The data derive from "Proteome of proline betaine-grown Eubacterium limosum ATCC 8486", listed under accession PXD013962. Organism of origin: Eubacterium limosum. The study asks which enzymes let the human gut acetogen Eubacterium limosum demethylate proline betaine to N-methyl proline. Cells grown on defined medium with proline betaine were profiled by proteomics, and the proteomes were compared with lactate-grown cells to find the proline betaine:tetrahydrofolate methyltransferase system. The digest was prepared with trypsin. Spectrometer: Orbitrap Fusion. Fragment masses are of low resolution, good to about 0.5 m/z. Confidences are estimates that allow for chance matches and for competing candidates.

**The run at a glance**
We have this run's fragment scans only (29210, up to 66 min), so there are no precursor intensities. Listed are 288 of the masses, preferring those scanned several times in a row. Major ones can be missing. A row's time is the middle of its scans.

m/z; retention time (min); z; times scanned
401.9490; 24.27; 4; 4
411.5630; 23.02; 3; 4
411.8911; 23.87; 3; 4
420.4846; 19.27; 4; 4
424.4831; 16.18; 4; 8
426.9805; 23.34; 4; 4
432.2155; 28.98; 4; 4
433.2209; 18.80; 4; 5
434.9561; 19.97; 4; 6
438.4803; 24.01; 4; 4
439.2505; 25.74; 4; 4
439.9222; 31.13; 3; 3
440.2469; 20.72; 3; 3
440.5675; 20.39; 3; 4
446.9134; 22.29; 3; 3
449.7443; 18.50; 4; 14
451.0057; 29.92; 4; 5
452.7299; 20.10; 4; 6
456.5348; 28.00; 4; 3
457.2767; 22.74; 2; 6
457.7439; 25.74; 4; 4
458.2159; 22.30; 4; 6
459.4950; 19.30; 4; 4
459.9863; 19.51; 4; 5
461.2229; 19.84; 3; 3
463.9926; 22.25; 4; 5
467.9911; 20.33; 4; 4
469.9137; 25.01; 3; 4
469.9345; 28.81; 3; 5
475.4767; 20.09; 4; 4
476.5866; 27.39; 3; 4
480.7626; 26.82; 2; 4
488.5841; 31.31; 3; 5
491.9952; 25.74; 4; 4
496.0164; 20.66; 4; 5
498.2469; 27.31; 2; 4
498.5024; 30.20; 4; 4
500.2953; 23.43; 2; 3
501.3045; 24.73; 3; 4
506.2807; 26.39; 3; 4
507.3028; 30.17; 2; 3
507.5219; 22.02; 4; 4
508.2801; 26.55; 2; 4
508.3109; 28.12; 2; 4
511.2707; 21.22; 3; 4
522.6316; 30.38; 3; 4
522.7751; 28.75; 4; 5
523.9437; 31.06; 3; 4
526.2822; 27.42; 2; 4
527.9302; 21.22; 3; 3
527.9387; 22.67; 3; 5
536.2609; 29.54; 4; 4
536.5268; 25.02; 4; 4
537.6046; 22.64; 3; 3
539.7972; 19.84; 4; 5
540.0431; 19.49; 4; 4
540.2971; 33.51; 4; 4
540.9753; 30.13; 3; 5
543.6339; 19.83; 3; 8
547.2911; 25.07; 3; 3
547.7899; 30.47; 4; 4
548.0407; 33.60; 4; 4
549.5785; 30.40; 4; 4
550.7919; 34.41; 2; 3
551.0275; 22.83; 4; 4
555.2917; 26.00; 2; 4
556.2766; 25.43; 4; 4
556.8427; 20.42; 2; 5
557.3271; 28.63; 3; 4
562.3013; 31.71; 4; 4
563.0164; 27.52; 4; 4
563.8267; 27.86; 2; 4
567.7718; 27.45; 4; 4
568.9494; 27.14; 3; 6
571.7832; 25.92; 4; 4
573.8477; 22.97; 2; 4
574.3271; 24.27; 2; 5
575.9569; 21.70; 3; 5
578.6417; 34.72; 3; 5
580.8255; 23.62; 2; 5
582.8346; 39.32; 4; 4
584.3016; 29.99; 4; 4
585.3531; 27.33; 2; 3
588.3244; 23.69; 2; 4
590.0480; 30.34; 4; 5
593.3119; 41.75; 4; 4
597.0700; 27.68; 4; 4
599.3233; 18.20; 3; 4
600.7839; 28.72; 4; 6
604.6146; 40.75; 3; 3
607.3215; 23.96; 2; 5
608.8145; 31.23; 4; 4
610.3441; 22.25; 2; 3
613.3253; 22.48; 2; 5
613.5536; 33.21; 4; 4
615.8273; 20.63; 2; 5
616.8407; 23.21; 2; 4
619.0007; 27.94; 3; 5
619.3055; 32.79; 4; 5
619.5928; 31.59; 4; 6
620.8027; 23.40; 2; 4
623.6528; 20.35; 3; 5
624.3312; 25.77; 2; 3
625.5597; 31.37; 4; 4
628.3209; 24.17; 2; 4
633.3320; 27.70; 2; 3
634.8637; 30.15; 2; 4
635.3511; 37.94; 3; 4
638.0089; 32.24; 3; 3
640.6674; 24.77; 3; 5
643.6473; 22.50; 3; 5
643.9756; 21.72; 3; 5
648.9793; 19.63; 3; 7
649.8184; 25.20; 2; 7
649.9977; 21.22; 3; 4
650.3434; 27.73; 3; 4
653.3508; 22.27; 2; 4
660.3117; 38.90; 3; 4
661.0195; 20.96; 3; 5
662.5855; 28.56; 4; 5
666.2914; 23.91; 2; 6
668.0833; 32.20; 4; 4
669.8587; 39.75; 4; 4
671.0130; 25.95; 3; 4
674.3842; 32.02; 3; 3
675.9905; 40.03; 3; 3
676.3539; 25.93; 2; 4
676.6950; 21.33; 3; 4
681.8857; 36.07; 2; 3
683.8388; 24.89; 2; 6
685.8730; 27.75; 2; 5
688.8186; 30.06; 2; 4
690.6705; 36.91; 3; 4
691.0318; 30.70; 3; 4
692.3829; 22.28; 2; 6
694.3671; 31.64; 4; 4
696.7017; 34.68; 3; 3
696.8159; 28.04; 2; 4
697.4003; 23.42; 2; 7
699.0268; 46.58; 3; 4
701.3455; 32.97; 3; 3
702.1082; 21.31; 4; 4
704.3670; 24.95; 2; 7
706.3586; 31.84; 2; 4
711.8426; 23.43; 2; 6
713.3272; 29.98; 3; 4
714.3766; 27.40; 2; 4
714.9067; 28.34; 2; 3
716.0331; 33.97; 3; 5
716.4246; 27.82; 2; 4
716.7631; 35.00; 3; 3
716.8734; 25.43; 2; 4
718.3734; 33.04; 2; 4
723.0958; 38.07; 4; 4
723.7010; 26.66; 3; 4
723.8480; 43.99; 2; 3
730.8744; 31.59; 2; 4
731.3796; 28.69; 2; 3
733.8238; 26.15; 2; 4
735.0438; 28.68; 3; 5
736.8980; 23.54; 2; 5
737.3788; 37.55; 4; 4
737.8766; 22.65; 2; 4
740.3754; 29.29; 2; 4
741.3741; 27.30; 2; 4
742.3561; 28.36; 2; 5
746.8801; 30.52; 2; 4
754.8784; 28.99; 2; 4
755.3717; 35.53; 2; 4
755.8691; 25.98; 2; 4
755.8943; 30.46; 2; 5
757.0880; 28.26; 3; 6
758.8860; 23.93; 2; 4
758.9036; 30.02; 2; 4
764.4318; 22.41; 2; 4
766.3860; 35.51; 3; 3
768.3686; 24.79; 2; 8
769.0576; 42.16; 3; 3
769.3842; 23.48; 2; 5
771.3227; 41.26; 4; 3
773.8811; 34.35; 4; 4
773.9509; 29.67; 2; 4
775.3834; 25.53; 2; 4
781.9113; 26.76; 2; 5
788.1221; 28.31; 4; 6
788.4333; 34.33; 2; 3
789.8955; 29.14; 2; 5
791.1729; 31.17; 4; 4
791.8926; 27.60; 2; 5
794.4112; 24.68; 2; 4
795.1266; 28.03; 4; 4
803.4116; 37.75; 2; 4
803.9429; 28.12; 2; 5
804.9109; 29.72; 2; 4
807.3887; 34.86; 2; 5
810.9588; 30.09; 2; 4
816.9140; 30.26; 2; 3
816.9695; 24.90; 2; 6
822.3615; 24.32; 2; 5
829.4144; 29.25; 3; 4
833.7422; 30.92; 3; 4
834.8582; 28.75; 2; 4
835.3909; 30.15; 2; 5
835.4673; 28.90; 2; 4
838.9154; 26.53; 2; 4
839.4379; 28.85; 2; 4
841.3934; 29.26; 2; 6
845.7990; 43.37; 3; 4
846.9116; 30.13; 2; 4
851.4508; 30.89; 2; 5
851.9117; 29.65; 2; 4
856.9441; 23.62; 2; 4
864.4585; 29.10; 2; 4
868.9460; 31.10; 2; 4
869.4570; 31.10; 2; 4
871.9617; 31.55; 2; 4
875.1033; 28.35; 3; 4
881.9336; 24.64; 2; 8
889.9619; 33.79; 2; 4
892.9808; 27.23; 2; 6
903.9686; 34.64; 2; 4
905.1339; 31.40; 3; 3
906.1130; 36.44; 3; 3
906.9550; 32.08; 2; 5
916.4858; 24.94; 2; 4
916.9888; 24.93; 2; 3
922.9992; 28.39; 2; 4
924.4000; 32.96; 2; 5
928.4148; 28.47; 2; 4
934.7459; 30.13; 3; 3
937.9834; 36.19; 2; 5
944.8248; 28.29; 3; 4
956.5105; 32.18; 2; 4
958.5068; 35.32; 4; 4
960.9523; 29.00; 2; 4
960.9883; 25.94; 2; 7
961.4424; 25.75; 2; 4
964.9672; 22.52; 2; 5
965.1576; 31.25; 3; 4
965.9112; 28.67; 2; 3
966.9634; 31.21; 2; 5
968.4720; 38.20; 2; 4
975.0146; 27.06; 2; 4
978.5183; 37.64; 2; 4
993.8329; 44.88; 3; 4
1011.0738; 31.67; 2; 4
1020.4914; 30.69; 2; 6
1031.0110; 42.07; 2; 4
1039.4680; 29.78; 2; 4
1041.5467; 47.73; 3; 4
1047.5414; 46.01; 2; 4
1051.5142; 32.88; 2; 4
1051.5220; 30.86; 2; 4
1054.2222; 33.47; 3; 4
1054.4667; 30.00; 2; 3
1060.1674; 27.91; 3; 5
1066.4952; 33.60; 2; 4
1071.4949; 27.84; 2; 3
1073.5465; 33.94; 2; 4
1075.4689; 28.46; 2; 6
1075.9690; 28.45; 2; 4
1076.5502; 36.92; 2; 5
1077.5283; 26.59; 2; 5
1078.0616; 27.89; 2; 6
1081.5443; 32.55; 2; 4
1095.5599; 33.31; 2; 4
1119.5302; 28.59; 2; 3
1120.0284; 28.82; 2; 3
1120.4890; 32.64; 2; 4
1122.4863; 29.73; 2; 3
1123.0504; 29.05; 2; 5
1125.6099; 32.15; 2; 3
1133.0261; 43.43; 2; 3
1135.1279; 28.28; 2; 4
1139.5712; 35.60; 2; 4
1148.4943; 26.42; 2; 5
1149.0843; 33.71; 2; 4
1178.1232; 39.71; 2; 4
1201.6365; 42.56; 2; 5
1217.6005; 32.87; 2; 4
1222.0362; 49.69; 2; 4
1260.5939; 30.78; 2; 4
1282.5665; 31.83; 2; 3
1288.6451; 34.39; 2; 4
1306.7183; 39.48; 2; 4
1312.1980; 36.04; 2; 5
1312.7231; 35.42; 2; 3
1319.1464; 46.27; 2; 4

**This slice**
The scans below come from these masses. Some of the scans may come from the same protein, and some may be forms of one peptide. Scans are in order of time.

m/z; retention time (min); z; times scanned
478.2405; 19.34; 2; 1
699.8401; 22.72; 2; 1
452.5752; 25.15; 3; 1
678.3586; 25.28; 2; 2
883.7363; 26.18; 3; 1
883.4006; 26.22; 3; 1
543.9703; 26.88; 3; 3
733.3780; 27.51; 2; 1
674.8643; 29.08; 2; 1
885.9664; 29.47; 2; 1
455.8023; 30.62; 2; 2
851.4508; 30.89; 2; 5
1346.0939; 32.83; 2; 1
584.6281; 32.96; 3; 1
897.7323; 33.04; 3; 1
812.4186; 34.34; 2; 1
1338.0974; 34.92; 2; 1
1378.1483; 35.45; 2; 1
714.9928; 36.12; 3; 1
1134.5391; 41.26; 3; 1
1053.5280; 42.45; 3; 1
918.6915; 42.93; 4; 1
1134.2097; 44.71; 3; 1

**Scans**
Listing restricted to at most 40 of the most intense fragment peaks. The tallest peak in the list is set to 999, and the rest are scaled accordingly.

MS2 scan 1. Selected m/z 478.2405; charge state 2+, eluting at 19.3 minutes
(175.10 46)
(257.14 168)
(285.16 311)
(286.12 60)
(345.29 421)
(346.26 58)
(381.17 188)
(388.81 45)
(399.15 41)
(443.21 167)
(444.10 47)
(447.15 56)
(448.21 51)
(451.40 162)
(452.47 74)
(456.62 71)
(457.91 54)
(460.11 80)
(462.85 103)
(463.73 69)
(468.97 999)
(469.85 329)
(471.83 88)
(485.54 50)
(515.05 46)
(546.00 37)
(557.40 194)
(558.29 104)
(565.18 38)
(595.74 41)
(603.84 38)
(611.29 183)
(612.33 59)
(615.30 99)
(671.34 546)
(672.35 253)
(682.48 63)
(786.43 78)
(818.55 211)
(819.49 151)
Match: HFNPDGLR
Probability: 0.99
Competing matches: none found
What each peak is:
175.10 → y1
345.29 → y3
557.40 → y5
671.34 → y6
818.55 → y7
285.16 → b2
399.15 → b3
611.29 → b5
443.21 → y4-NH3
381.17 → b3-H2O
257.14 → a2
468.97 → prec-H2O++
444.10 → y4-NH3 isotope
612.33 → b5 isotope
672.35 → y6 isotope

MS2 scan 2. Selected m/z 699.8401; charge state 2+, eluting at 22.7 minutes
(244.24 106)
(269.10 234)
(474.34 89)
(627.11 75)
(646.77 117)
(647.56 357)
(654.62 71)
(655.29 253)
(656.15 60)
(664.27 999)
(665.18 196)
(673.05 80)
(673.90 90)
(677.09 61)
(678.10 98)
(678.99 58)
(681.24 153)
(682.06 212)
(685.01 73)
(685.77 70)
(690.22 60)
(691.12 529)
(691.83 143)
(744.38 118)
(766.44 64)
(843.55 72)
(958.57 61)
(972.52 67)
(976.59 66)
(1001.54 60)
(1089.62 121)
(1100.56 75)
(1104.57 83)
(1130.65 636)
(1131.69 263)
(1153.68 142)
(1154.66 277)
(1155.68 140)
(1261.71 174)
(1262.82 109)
Match: HMGTEVGYTIYK
Probability: 0.99
Competing matches: none found
What each peak is:
744.38 → y6
843.55 → y7
972.52 → y8
1130.65 → y10
1261.71 → y11
269.10 → b2
655.29 → b6
976.59 → b9
1089.62 → b10
958.57 → b9-H2O
691.12 → prec-H2O++
656.15 → b6 isotope
1131.69 → y10 isotope
1262.82 → y11 isotope

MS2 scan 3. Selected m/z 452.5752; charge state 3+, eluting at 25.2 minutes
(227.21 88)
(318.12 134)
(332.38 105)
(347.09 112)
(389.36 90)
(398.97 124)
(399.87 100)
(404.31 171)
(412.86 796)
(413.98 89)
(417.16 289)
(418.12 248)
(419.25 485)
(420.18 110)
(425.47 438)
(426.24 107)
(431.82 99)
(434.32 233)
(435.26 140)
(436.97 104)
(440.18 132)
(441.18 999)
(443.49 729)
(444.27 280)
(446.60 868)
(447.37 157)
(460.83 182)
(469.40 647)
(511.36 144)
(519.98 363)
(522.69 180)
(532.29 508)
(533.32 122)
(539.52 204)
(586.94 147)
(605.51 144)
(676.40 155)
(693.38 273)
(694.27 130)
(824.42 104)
Match: HIASLGNMLTGNK
Probability: 0.99
Competing matches: none found
What each peak is:
318.12 → y3
419.25 → y4
532.29 → y5
332.38 → y6++
389.36 → y7++
693.38 → b7
824.42 → b8
412.86 → b8++
469.40 → b9++
519.98 → b10++
605.51 → b12++
539.52 → b11-H2O++
446.60 → prec-H2O+++
420.18 → y4 isotope
533.32 → y5 isotope
694.27 → b7 isotope

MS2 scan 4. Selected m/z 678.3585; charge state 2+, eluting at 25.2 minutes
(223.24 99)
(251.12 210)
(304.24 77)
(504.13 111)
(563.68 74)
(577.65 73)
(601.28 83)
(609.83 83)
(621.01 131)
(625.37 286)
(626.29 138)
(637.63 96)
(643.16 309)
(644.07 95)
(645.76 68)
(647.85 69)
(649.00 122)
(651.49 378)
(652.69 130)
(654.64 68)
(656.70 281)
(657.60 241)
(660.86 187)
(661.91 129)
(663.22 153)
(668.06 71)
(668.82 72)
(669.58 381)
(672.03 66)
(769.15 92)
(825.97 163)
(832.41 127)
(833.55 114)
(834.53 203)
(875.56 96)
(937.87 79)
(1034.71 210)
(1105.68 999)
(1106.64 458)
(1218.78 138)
Match: HIASLGNMLTGNK
Probability: 0.99
Competing matches: none found
What each peak is:
663.22 → y6
834.53 → y8
1034.71 → y10
1105.68 → y11
1218.78 → y12
609.83 → y12++
251.12 → b2
937.87 → b9
304.24 → b3-H2O
223.24 → a2
669.58 → prec-H2O++
1106.64 → y11 isotope

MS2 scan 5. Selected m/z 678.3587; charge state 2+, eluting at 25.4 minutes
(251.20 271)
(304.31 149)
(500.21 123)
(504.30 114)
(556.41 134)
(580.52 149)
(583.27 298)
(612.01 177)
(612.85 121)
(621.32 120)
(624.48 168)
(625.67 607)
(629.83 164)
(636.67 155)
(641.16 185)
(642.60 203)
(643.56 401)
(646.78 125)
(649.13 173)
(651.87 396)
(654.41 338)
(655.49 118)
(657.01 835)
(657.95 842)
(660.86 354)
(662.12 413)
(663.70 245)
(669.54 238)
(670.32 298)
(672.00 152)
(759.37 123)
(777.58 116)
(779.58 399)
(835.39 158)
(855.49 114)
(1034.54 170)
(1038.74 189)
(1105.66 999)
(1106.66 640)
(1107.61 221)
The same precursor as scan 4 and at about the same time. Shared peaks include that scan's b2, y10 and y11.
Match: HIASLGNMLTGNK
Probability: 0.90
Competing matches: none found
What each peak is:
777.58 → y7
1034.54 → y10
1105.66 → y11
251.20 → b2
1038.74 → b10
759.37 → y7-H2O
304.31 → b3-H2O
504.30 → b5-H2O
669.54 → prec-H2O++
1106.66 → y11 isotope

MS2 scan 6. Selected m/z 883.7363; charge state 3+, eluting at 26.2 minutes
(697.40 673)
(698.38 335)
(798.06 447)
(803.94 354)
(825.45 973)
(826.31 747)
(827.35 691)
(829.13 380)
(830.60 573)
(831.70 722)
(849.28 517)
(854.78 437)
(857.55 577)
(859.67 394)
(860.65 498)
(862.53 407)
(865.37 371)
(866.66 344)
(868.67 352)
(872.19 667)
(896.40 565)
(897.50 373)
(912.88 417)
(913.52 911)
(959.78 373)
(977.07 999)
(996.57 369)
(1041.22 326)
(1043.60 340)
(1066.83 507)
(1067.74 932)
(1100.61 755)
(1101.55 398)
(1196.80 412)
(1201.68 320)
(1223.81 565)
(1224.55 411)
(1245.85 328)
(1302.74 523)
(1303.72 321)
Match: TGVC(cam)VGC(cam)KPC(cam)NITTGFAGAGAYSDGK selected as M+1
Probability: 0.60
Competing matches: TGVC(cam)VGC(cam)KPC(cam)N(deam)ITTGFAGAGAYSDGK, 0.30
Deamidation and a 13C precursor both add about 1 Da.
What each peak is, assuming the first:
697.40 → y7
825.45 → y9
896.40 → y10
1043.60 → y11
1100.61 → y12
1201.68 → y13
1302.74 → y14
1066.83 → y21++
1245.85 → y24++
862.53 → b8
698.38 → y7 isotope
897.50 → y10 isotope
1101.55 → y12 isotope
1303.72 → y14 isotope

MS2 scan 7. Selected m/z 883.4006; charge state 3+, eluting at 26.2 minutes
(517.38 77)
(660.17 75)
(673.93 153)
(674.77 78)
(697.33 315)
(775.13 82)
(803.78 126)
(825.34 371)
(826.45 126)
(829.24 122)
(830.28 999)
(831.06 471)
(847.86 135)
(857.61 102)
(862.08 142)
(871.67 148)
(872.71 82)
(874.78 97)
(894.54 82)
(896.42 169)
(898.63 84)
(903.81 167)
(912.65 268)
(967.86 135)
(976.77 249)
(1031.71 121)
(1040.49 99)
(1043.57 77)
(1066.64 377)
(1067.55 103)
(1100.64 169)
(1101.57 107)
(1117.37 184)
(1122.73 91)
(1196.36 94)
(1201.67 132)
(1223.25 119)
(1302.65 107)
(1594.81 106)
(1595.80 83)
Match: TGVC(cam)VGC(cam)KPC(cam)NITTGFAGAGAYSDGK
Probability: 0.90
Competing matches: none found
What each peak is:
697.33 → y7
825.34 → y9
896.42 → y10
1043.57 → y11
1100.64 → y12
1201.67 → y13
1302.65 → y14
1066.64 → y21++
1196.36 → y23++
517.38 → b5
673.93 → b12++
775.13 → b14++
803.78 → b15++
912.65 → b17++
976.77 → b19++
1040.49 → b21++
1223.25 → b24++
1031.71 → b21-H2O++
826.45 → y9 isotope
1101.57 → y12 isotope

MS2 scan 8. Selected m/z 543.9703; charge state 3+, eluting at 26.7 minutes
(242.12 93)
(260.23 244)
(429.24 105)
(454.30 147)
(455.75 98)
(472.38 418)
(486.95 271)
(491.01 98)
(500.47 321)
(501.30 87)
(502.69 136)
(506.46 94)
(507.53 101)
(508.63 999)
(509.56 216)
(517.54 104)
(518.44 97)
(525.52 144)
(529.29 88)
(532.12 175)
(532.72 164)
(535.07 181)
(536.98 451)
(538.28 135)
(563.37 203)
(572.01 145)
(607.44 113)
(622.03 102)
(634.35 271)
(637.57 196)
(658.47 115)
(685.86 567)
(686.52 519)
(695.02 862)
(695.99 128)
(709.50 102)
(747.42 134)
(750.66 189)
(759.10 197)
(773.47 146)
Match: IQDHLIHDLGVEIK
Probability: 0.99
Competing matches: none found
What each peak is:
260.23 → y2
658.47 → y6
773.47 → y7
455.75 → y8++
637.57 → y11++
695.02 → y12++
759.10 → y13++
242.12 → b2
607.44 → b5
429.24 → b7++
486.95 → b8++
572.01 → b10++
685.86 → b12++
538.28 → prec-H2O+++

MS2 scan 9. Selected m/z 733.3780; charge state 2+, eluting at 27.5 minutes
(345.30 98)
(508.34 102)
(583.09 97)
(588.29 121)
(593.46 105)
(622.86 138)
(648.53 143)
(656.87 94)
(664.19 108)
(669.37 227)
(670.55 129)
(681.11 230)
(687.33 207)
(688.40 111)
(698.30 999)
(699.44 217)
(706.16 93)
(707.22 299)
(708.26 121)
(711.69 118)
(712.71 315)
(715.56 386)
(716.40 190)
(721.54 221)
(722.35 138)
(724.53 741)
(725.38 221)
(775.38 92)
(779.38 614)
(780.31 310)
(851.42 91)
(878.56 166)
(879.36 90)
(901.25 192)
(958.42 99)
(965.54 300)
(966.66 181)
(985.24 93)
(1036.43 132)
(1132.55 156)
Match: GLMQASVN(deam)GVYVAR
Probability: 0.98
Competing matches: none found
What each peak is:
345.30 → y3
508.34 → y4
664.19 → y6
779.38 → y7
878.56 → y8
965.54 → y9
1036.43 → y10
583.09 → y11++
648.53 → y12++
588.29 → b6
687.33 → b7
958.42 → b10
669.37 → b7-H2O
724.53 → prec-H2O++
670.55 → b7-H2O isotope
688.40 → b7 isotope
780.31 → y7 isotope
966.66 → y9 isotope

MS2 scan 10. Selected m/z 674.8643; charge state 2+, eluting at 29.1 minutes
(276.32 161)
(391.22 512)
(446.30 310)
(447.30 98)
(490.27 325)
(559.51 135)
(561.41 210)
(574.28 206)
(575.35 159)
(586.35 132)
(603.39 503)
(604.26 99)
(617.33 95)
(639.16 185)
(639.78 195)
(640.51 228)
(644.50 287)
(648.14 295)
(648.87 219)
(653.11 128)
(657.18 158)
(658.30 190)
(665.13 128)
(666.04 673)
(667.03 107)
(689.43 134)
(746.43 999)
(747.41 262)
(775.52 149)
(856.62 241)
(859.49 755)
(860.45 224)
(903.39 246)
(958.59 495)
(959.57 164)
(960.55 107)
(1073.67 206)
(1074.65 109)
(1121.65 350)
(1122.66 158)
Match: NLYVLGDGAGITR
Probability: 0.99
Competing matches: none found
What each peak is:
276.32 → y2
446.30 → y4
574.28 → y6
689.43 → y7
746.43 → y8
859.49 → y9
958.59 → y10
1121.65 → y11
561.41 → y11++
391.22 → b3
490.27 → b4
603.39 → b5
775.52 → b7
903.39 → b9
960.55 → b10
1073.67 → b11
586.35 → b5-NH3
666.04 → prec-H2O++
447.30 → y4 isotope
604.26 → b5 isotope
747.41 → y8 isotope
860.45 → y9 isotope
959.57 → y10 isotope
1074.65 → b11 isotope
1122.66 → y11 isotope

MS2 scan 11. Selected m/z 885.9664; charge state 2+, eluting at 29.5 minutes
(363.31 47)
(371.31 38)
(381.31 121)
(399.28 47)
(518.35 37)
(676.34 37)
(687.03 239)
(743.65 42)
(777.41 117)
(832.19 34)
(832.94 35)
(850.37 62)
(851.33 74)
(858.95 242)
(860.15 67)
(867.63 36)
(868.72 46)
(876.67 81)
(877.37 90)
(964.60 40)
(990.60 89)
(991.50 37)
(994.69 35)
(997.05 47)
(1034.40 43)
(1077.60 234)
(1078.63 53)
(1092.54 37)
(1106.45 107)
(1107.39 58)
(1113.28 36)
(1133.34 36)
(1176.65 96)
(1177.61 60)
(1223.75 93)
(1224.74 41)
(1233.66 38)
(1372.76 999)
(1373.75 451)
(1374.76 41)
Match: TPSIPVVSNVSGDIETR
Probability: 0.99
Competing matches: none found
What each peak is:
518.35 → y4
777.41 → y7
990.60 → y9
1077.60 → y10
1176.65 → y11
1372.76 → y13
687.03 → y13++
743.65 → y14++
399.28 → b4
994.69 → b10
381.31 → b4-H2O
676.34 → b7-H2O
371.31 → a4
867.63 → a9
991.50 → y9 isotope
1078.63 → y10 isotope
1177.61 → y11 isotope
1373.75 → y13 isotope

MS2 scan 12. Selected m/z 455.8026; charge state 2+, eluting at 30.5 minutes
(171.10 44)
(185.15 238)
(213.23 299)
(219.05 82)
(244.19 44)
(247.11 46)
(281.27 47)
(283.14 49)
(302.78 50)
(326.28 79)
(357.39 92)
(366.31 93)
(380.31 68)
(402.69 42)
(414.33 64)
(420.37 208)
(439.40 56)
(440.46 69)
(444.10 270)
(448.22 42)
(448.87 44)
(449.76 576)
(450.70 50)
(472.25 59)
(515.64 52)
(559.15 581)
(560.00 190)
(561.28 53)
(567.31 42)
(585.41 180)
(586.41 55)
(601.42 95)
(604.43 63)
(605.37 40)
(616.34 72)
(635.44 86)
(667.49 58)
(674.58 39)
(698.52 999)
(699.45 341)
Match: VLLLDIPK
Probability: 0.99
Competing matches: none found
What each peak is:
244.19 → y2
357.39 → y3
472.25 → y4
585.41 → y5
698.52 → y6
213.23 → b2
326.28 → b3
439.40 → b4
667.49 → b6
567.31 → y5-H2O
185.15 → a2
586.41 → y5 isotope
699.45 → y6 isotope

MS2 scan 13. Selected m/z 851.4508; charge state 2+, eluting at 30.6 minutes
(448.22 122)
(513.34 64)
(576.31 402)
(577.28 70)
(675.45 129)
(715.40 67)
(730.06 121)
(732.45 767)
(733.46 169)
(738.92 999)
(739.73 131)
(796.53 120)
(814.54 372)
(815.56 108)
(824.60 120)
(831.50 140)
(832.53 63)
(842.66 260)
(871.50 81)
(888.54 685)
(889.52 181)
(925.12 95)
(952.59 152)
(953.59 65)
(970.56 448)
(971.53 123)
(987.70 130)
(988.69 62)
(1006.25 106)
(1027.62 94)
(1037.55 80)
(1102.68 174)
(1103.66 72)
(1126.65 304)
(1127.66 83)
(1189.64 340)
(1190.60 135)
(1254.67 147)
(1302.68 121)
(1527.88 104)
Match: GSALAISDVGVGVQC(cam)LR
Probability: 0.99
Competing matches: none found
What each peak is:
448.22 → y3
576.31 → y4
675.45 → y5
732.45 → y6
831.50 → y7
888.54 → y8
987.70 → y9
1102.68 → y10
1189.64 → y11
1302.68 → y12
513.34 → b6
814.54 → b9
871.50 → b10
970.56 → b11
1027.62 → b12
1126.65 → b13
1254.67 → b14
1527.88 → b16
796.53 → b9-H2O
952.59 → b11-H2O
842.66 → prec-H2O++
577.28 → y4 isotope
733.46 → y6 isotope
815.56 → b9 isotope
832.53 → y7 isotope
889.52 → y8 isotope
953.59 → b11-H2O isotope
971.53 → b11 isotope
988.69 → y9 isotope
1103.66 → y10 isotope
1127.66 → b13 isotope
1190.60 → y11 isotope

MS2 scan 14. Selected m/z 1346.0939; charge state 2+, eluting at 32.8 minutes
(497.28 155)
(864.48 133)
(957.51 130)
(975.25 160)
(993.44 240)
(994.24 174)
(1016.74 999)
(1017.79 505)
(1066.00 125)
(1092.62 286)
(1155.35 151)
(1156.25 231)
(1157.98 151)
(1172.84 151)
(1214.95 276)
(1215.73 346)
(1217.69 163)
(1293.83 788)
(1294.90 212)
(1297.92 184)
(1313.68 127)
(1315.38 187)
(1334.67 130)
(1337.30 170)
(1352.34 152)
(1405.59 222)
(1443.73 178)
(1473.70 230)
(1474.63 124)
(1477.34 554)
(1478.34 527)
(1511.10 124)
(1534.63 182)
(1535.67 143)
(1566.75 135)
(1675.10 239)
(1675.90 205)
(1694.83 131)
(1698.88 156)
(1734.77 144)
Match: AEM(ox)AAAPAVETVEAEIVEDDQDDEK
Probability: 0.90
Competing matches: none found
What each peak is:
864.48 → y7
993.44 → y8
1092.62 → y9
1334.67 → y11
1405.59 → y12
1534.63 → y13
1734.77 → y15
1066.00 → y19++
1172.84 → y22++
957.51 → b10
1698.88 → b17
975.25 → y8-H2O
1337.30 → prec-H2O++
1535.67 → y13 isotope

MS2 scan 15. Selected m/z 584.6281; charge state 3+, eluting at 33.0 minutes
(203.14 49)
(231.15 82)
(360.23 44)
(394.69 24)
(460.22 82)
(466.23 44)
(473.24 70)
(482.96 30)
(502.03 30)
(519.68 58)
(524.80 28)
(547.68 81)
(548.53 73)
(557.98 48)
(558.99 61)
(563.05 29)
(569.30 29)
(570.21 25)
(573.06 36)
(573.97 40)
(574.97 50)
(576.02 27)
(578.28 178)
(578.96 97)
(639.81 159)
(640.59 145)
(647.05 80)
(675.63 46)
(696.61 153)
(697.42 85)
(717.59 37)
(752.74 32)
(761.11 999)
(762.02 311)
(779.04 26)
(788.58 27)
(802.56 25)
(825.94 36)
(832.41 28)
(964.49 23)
Match: TEELIAYVDEHYLR selected as M+1
Probability: 0.99
Competing matches: none found
What each peak is:
717.59 → y5
832.41 → y6
466.23 → y7++
547.68 → y8++
639.81 → y10++
696.61 → y11++
761.11 → y12++
231.15 → b2
360.23 → b3
473.24 → b4
460.22 → b8++
802.56 → b7-H2O
203.14 → a2
578.28 → prec-H2O+++

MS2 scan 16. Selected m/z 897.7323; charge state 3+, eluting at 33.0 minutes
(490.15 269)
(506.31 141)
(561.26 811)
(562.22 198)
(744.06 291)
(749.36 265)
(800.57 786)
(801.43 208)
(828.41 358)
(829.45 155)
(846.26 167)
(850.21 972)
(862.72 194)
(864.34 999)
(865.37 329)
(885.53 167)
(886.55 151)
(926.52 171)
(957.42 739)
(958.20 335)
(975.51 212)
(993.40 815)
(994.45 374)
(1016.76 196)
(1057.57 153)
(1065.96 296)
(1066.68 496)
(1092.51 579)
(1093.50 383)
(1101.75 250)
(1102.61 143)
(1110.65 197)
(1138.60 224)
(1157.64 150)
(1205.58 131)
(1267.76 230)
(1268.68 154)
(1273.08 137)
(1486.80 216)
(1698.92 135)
Same neutral mass as scan 14, at another charge and at about the same time. Recurring here: that scan's b10, b17, y7, y8, y9 and y19++.
Match: AEM(ox)AAAPAVETVEAEIVEDDQDDEK
Probability: 0.90
Competing matches: none found
What each peak is:
506.31 → y4
749.36 → y6
864.34 → y7
993.40 → y8
1092.51 → y9
1205.58 → y10
1065.96 → y19++
1101.75 → y20++
490.15 → b5
561.26 → b6
828.41 → b9
957.42 → b10
1157.64 → b12
1486.80 → b15
744.06 → b15++
800.57 → b16++
1698.92 → b17
850.21 → b17++
1273.08 → b24++
846.26 → y7-H2O
562.22 → b6 isotope
829.45 → b9 isotope
865.37 → y7 isotope
994.45 → y8 isotope

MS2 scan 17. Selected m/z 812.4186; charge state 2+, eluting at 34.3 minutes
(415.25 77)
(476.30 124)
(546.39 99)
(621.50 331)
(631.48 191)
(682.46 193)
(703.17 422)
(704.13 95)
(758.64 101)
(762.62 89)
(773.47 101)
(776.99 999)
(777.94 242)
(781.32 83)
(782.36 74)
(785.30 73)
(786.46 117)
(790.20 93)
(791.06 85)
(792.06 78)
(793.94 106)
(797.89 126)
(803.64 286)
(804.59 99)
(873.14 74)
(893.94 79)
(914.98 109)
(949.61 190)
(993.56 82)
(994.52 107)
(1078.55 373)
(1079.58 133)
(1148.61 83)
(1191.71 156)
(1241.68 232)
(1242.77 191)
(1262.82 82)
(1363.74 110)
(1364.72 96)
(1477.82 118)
Match: FITAIEDMNLSELK
Probability: 0.99
Competing matches: none found
What each peak is:
476.30 → y4
949.61 → y8
1078.55 → y9
1191.71 → y10
1262.82 → y11
1363.74 → y12
682.46 → y12++
546.39 → b5
1148.61 → b10
1364.72 → b12
1477.82 → b13
415.25 → b4-H2O
803.64 → prec-H2O++
1079.58 → y9 isotope

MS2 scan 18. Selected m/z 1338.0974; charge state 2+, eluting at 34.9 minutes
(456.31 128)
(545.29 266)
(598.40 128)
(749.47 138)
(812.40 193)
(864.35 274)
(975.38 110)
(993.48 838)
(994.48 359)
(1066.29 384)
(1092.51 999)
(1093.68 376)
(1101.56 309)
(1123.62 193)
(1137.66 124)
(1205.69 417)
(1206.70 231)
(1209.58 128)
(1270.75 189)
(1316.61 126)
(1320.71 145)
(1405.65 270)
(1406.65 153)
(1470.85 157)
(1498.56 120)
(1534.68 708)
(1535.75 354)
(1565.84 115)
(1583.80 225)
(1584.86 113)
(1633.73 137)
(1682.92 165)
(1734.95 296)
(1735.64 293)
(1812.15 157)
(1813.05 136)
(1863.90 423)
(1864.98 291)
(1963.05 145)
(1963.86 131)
Against scan 14, the neutral mass is about 15.99 Da lighter. The peaks in common include scan 14's y7, y8, y9, y12, y13, y15 and y19++. Moved by the same mass: that scan's b17 to 1682.92.
Match: AEMAAAPAVETVEAEIVEDDQDDEK
Probability: 0.99
Competing matches: none found
What each peak is:
749.47 → y6
864.35 → y7
993.48 → y8
1092.51 → y9
1205.69 → y10
1405.65 → y12
1534.68 → y13
1633.73 → y14
1734.95 → y15
1863.90 → y16
1963.05 → y17
1066.29 → y19++
1101.56 → y20++
545.29 → b6
812.40 → b9
1270.75 → b13
1470.85 → b15
1583.80 → b16
1682.92 → b17
1812.15 → b18
975.38 → y8-H2O
1316.61 → y11-H2O
456.31 → b5-H2O
1123.62 → b12-H2O
1565.84 → b16-H2O
994.48 → y8 isotope
1093.68 → y9 isotope
1206.70 → y10 isotope
1406.65 → y12 isotope
1535.75 → y13 isotope
1584.86 → b16 isotope
1813.05 → b18 isotope
1864.98 → y16 isotope
1963.86 → y17 isotope

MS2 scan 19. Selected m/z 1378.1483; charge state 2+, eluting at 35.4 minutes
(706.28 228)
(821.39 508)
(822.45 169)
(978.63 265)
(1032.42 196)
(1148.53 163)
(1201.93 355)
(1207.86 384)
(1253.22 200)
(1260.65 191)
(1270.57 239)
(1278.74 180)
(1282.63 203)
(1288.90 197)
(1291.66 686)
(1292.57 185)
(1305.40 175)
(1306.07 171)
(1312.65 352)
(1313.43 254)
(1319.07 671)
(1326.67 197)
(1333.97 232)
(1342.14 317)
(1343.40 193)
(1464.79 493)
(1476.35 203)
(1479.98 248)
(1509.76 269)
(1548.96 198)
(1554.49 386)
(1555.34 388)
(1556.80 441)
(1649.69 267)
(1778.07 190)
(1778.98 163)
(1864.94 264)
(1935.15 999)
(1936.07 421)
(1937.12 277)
Match: unidentified

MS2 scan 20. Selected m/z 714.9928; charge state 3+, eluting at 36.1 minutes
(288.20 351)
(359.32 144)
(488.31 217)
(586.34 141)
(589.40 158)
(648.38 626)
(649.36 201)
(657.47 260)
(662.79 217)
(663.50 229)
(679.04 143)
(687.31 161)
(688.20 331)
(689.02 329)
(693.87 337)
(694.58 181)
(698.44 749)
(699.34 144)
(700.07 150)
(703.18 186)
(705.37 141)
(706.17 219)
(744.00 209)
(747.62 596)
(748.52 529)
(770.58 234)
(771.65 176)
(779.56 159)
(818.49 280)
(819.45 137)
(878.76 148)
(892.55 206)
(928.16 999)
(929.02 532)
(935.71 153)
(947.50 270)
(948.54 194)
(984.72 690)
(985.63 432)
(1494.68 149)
Match: VMNVENMETFEAVC(cam)EALR selected as M+1
Probability: 0.45
Competing matches: VMNVEN(deam)METFEAVC(cam)EALR, 0.25; VMN(deam)VENMETFEAVC(cam)EALR, 0.20
Deamidation and a 13C precursor both add about 1 Da.
What each peak is, assuming the first:
288.20 → y2
359.32 → y3
488.31 → y4
648.38 → y5
818.49 → y7
687.31 → b6
698.44 → b12++
1494.68 → b13
892.55 → b15++
928.16 → b16++
984.72 → b17++
589.40 → b10-H2O++ or y10-H2O++
662.79 → y11++ or b11++
747.62 → y6 or b13++
947.50 → y8 or b8
649.36 → y5 isotope
819.45 → y7 isotope

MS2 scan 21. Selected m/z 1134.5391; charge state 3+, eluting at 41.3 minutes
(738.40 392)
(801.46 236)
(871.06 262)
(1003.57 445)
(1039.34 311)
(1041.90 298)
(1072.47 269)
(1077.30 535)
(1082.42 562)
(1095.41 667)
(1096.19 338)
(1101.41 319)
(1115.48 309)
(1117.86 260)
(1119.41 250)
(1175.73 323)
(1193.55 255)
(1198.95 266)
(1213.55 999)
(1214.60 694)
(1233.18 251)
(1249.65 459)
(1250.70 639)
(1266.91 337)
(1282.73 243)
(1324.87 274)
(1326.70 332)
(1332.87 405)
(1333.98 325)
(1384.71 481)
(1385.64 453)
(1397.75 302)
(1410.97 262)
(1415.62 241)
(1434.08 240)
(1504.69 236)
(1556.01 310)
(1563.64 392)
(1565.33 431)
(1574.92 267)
Match: DYVASVEN(deam)ELKPMLEDGIAIC(cam)DTVYAEVEK
Probability: 0.70
Competing matches: something else, 0.30
What each peak is:
738.40 → y6
1213.55 → y10
1326.70 → y11
1397.75 → y12
1077.30 → y19++
1434.08 → y25++
1041.90 → y28+++
1249.65 → b11
1095.41 → b20++
1332.87 → b24++
1563.64 → b28++
1214.60 → y10 isotope

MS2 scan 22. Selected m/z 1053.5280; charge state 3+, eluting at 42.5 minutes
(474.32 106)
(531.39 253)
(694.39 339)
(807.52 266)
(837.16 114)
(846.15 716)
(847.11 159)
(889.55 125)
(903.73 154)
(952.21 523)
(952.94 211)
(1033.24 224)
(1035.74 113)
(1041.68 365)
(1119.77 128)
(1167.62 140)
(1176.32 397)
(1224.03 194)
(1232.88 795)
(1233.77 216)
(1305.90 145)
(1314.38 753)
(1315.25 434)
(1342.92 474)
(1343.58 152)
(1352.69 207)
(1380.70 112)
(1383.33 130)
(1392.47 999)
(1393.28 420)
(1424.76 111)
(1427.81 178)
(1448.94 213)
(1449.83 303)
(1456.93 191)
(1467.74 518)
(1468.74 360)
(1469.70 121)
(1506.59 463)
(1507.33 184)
Match: DIDEMIQALDHVSPGLASDETLLYGVEVK selected as M+1
Probability: 0.90
Competing matches: none found
What each peak is:
474.32 → y4
531.39 → y5
694.39 → y6
807.52 → y7
846.15 → y16++
889.55 → y17++
1343.58 → y25++
1380.70 → b12
1467.74 → b13
903.73 → b17++
1119.77 → b21++
1176.32 → b22++
1232.88 → b23++
1314.38 → b24++
1342.92 → b25++
1392.47 → b26++
1456.93 → b27++
1506.59 → b28++
837.16 → y16-H2O++
1383.33 → b26-H2O++
1352.69 → y12 or a12
1468.74 → b13 isotope

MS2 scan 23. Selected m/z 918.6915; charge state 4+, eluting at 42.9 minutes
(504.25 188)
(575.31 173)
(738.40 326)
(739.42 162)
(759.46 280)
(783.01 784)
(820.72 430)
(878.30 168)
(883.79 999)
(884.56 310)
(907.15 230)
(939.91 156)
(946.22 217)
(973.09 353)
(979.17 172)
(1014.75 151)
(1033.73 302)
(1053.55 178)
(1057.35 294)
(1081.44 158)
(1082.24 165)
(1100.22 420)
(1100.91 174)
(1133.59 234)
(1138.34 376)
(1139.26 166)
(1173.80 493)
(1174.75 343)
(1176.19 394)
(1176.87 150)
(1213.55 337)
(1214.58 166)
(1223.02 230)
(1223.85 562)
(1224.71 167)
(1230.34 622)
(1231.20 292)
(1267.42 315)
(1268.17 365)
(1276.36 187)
Match: DRDYVASVENELKPMLEDGIAIC(cam)DTVYAEVEK
Probability: 0.90
Competing matches: none found
What each peak is:
504.25 → y4
575.31 → y5
738.40 → y6
1053.55 → y9
1213.55 → y10
1081.44 → b19++
1138.34 → b20++
1173.80 → b21++
783.01 → b21+++
1230.34 → b22++
820.72 → b22+++
1100.22 → b29+++
1176.19 → b31+++
739.42 → y6 isotope
1214.58 → y10 isotope

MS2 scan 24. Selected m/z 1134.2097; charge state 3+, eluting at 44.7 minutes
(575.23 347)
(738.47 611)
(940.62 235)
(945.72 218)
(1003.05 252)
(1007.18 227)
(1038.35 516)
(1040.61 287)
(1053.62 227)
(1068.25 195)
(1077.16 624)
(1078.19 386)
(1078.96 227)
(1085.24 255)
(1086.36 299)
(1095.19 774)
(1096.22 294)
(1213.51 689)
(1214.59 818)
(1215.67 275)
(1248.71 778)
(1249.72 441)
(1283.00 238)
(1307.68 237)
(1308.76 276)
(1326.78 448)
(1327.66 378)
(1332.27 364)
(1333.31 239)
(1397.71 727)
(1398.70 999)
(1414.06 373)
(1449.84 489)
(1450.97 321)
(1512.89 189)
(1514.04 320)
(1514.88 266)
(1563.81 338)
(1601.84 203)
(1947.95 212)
Against scan 23, the neutral mass is about 271.13 Da lighter. Shared peaks include scan 23's y5, y6, y9 and y10. Shifted by that mass, divided by the ion's charge: that scan's b19++ to 945.72 (b17++ here), b21++ to 1038.35 (b19++ here).
Match: DYVASVENELKPMLEDGIAIC(cam)DTVYAEVEK
Probability: 0.90
Competing matches: none found
What each peak is:
575.23 → y5
738.47 → y6
1053.62 → y9
1213.51 → y10
1326.78 → y11
1397.71 → y12
1077.16 → y19++
1248.71 → b11
945.72 → b17++
1038.35 → b19++
1283.00 → b23++
1332.27 → b24++
1414.06 → b25++
1514.04 → b27++
1308.76 → y11-H2O
1068.25 → y19-H2O++
1249.72 → b11 isotope
1327.66 → y11 isotope

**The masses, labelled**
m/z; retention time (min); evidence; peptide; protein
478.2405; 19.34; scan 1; HFNPDGLR; Cyclase (A0AAC9W3K7)
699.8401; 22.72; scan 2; HMGTEVGYTIYK; FAD-dependent oxidoreductase (A0AAC9QRJ3)
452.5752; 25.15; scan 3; HIASLGNMLTGNK; FAD-dependent oxidoreductase (A0AAC9QRJ3)
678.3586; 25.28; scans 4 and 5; HIASLGNMLTGNK; FAD-dependent oxidoreductase (A0AAC9QRJ3)
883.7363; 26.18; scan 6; TGVC(cam)VGC(cam)KPC(cam)NITTGFAGAGAYSDGK selected as M+1 (uncertain); FAD-dependent oxidoreductase (A0AAC9QRJ3)
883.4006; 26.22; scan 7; TGVC(cam)VGC(cam)KPC(cam)NITTGFAGAGAYSDGK; FAD-dependent oxidoreductase (A0AAC9QRJ3)
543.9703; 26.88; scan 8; IQDHLIHDLGVEIK; FAD-dependent oxidoreductase (A0AAC9QRJ3)
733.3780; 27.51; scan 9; GLMQASVN(deam)GVYVAR; FAD-dependent oxidoreductase (A0AAC9QRJ3)
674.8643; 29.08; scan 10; NLYVLGDGAGITR; FAD-dependent oxidoreductase (A0AAC9QRJ3)
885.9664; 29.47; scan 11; TPSIPVVSNVSGDIETR; Malonyl CoA-acyl carrier protein transacylase (A0AAC9W453)
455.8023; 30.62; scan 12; VLLLDIPK; Cyclase (A0AAC9W3K7)
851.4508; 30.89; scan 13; GSALAISDVGVGVQC(cam)LR; Cyclodeaminase/cyclohydrolase family protein (A0AAC9QS79)
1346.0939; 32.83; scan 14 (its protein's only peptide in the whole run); AEM(ox)AAAPAVETVEAEIVEDDQDDEK; DUF4064 domain-containing protein (A0AAC9W4L5) (rests on one peptide)
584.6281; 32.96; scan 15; TEELIAYVDEHYLR selected as M+1; FAD-dependent oxidoreductase (A0AAC9QRJ3)
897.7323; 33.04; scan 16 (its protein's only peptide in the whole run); AEM(ox)AAAPAVETVEAEIVEDDQDDEK; DUF4064 domain-containing protein (A0AAC9W4L5) (rests on one peptide)
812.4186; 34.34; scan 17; FITAIEDMNLSELK; Cyclase (A0AAC9W3K7)
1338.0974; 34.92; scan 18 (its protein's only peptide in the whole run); AEMAAAPAVETVEAEIVEDDQDDEK; DUF4064 domain-containing protein (A0AAC9W4L5) (rests on one peptide)
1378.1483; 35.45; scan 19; unlabelled; -
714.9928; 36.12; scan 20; VMNVENMETFEAVC(cam)EALR selected as M+1 (uncertain); Malonyl CoA-acyl carrier protein transacylase (A0AAC9W453)
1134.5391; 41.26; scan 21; DYVASVEN(deam)ELKPMLEDGIAIC(cam)DTVYAEVEK (uncertain); Cyclodeaminase/cyclohydrolase family protein (A0AAC9QS79), if the peptide is right
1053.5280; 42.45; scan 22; DIDEMIQALDHVSPGLASDETLLYGVEVK selected as M+1; FAD-dependent oxidoreductase (A0AAC9QRJ3)
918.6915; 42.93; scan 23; DRDYVASVENELKPMLEDGIAIC(cam)DTVYAEVEK; Cyclodeaminase/cyclohydrolase family protein (A0AAC9QS79)
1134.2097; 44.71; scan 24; DYVASVENELKPMLEDGIAIC(cam)DTVYAEVEK; Cyclodeaminase/cyclohydrolase family protein (A0AAC9QS79)

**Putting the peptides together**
- Scans 1, 12 and 17: 3 peptides of Cyclase (B2M23_15060, A0AAC9W3K7). These scans cover residues 56-63, 77-84 and 180-193 of its 221 residues.
- Scans 2, 3, 4, 5, 6, 7, 8, 9, 10, 15 and 22: 8 peptides of FAD-dependent oxidoreductase (B2M23_03045, A0AAC9QRJ3). These scans cover residues 50-75, 95-108, 145-156, 158-171, 325-337, 385-413 and 431-457 of its 461 residues.
- Scans 11 and 20: 2 peptides of Malonyl CoA-acyl carrier protein transacylase (B2M23_15225, A0AAC9W453). These scans cover residues 219-235 and 288-305 of its 305 residues.
- Scans 13, 23 and 24: 3 peptides of Cyclodeaminase/cyclohydrolase family protein (B2M23_04850, A0AAC9QS79). These scans cover residues 140-156 and 175-206 of its 209 residues. Scan 21 may belong here too.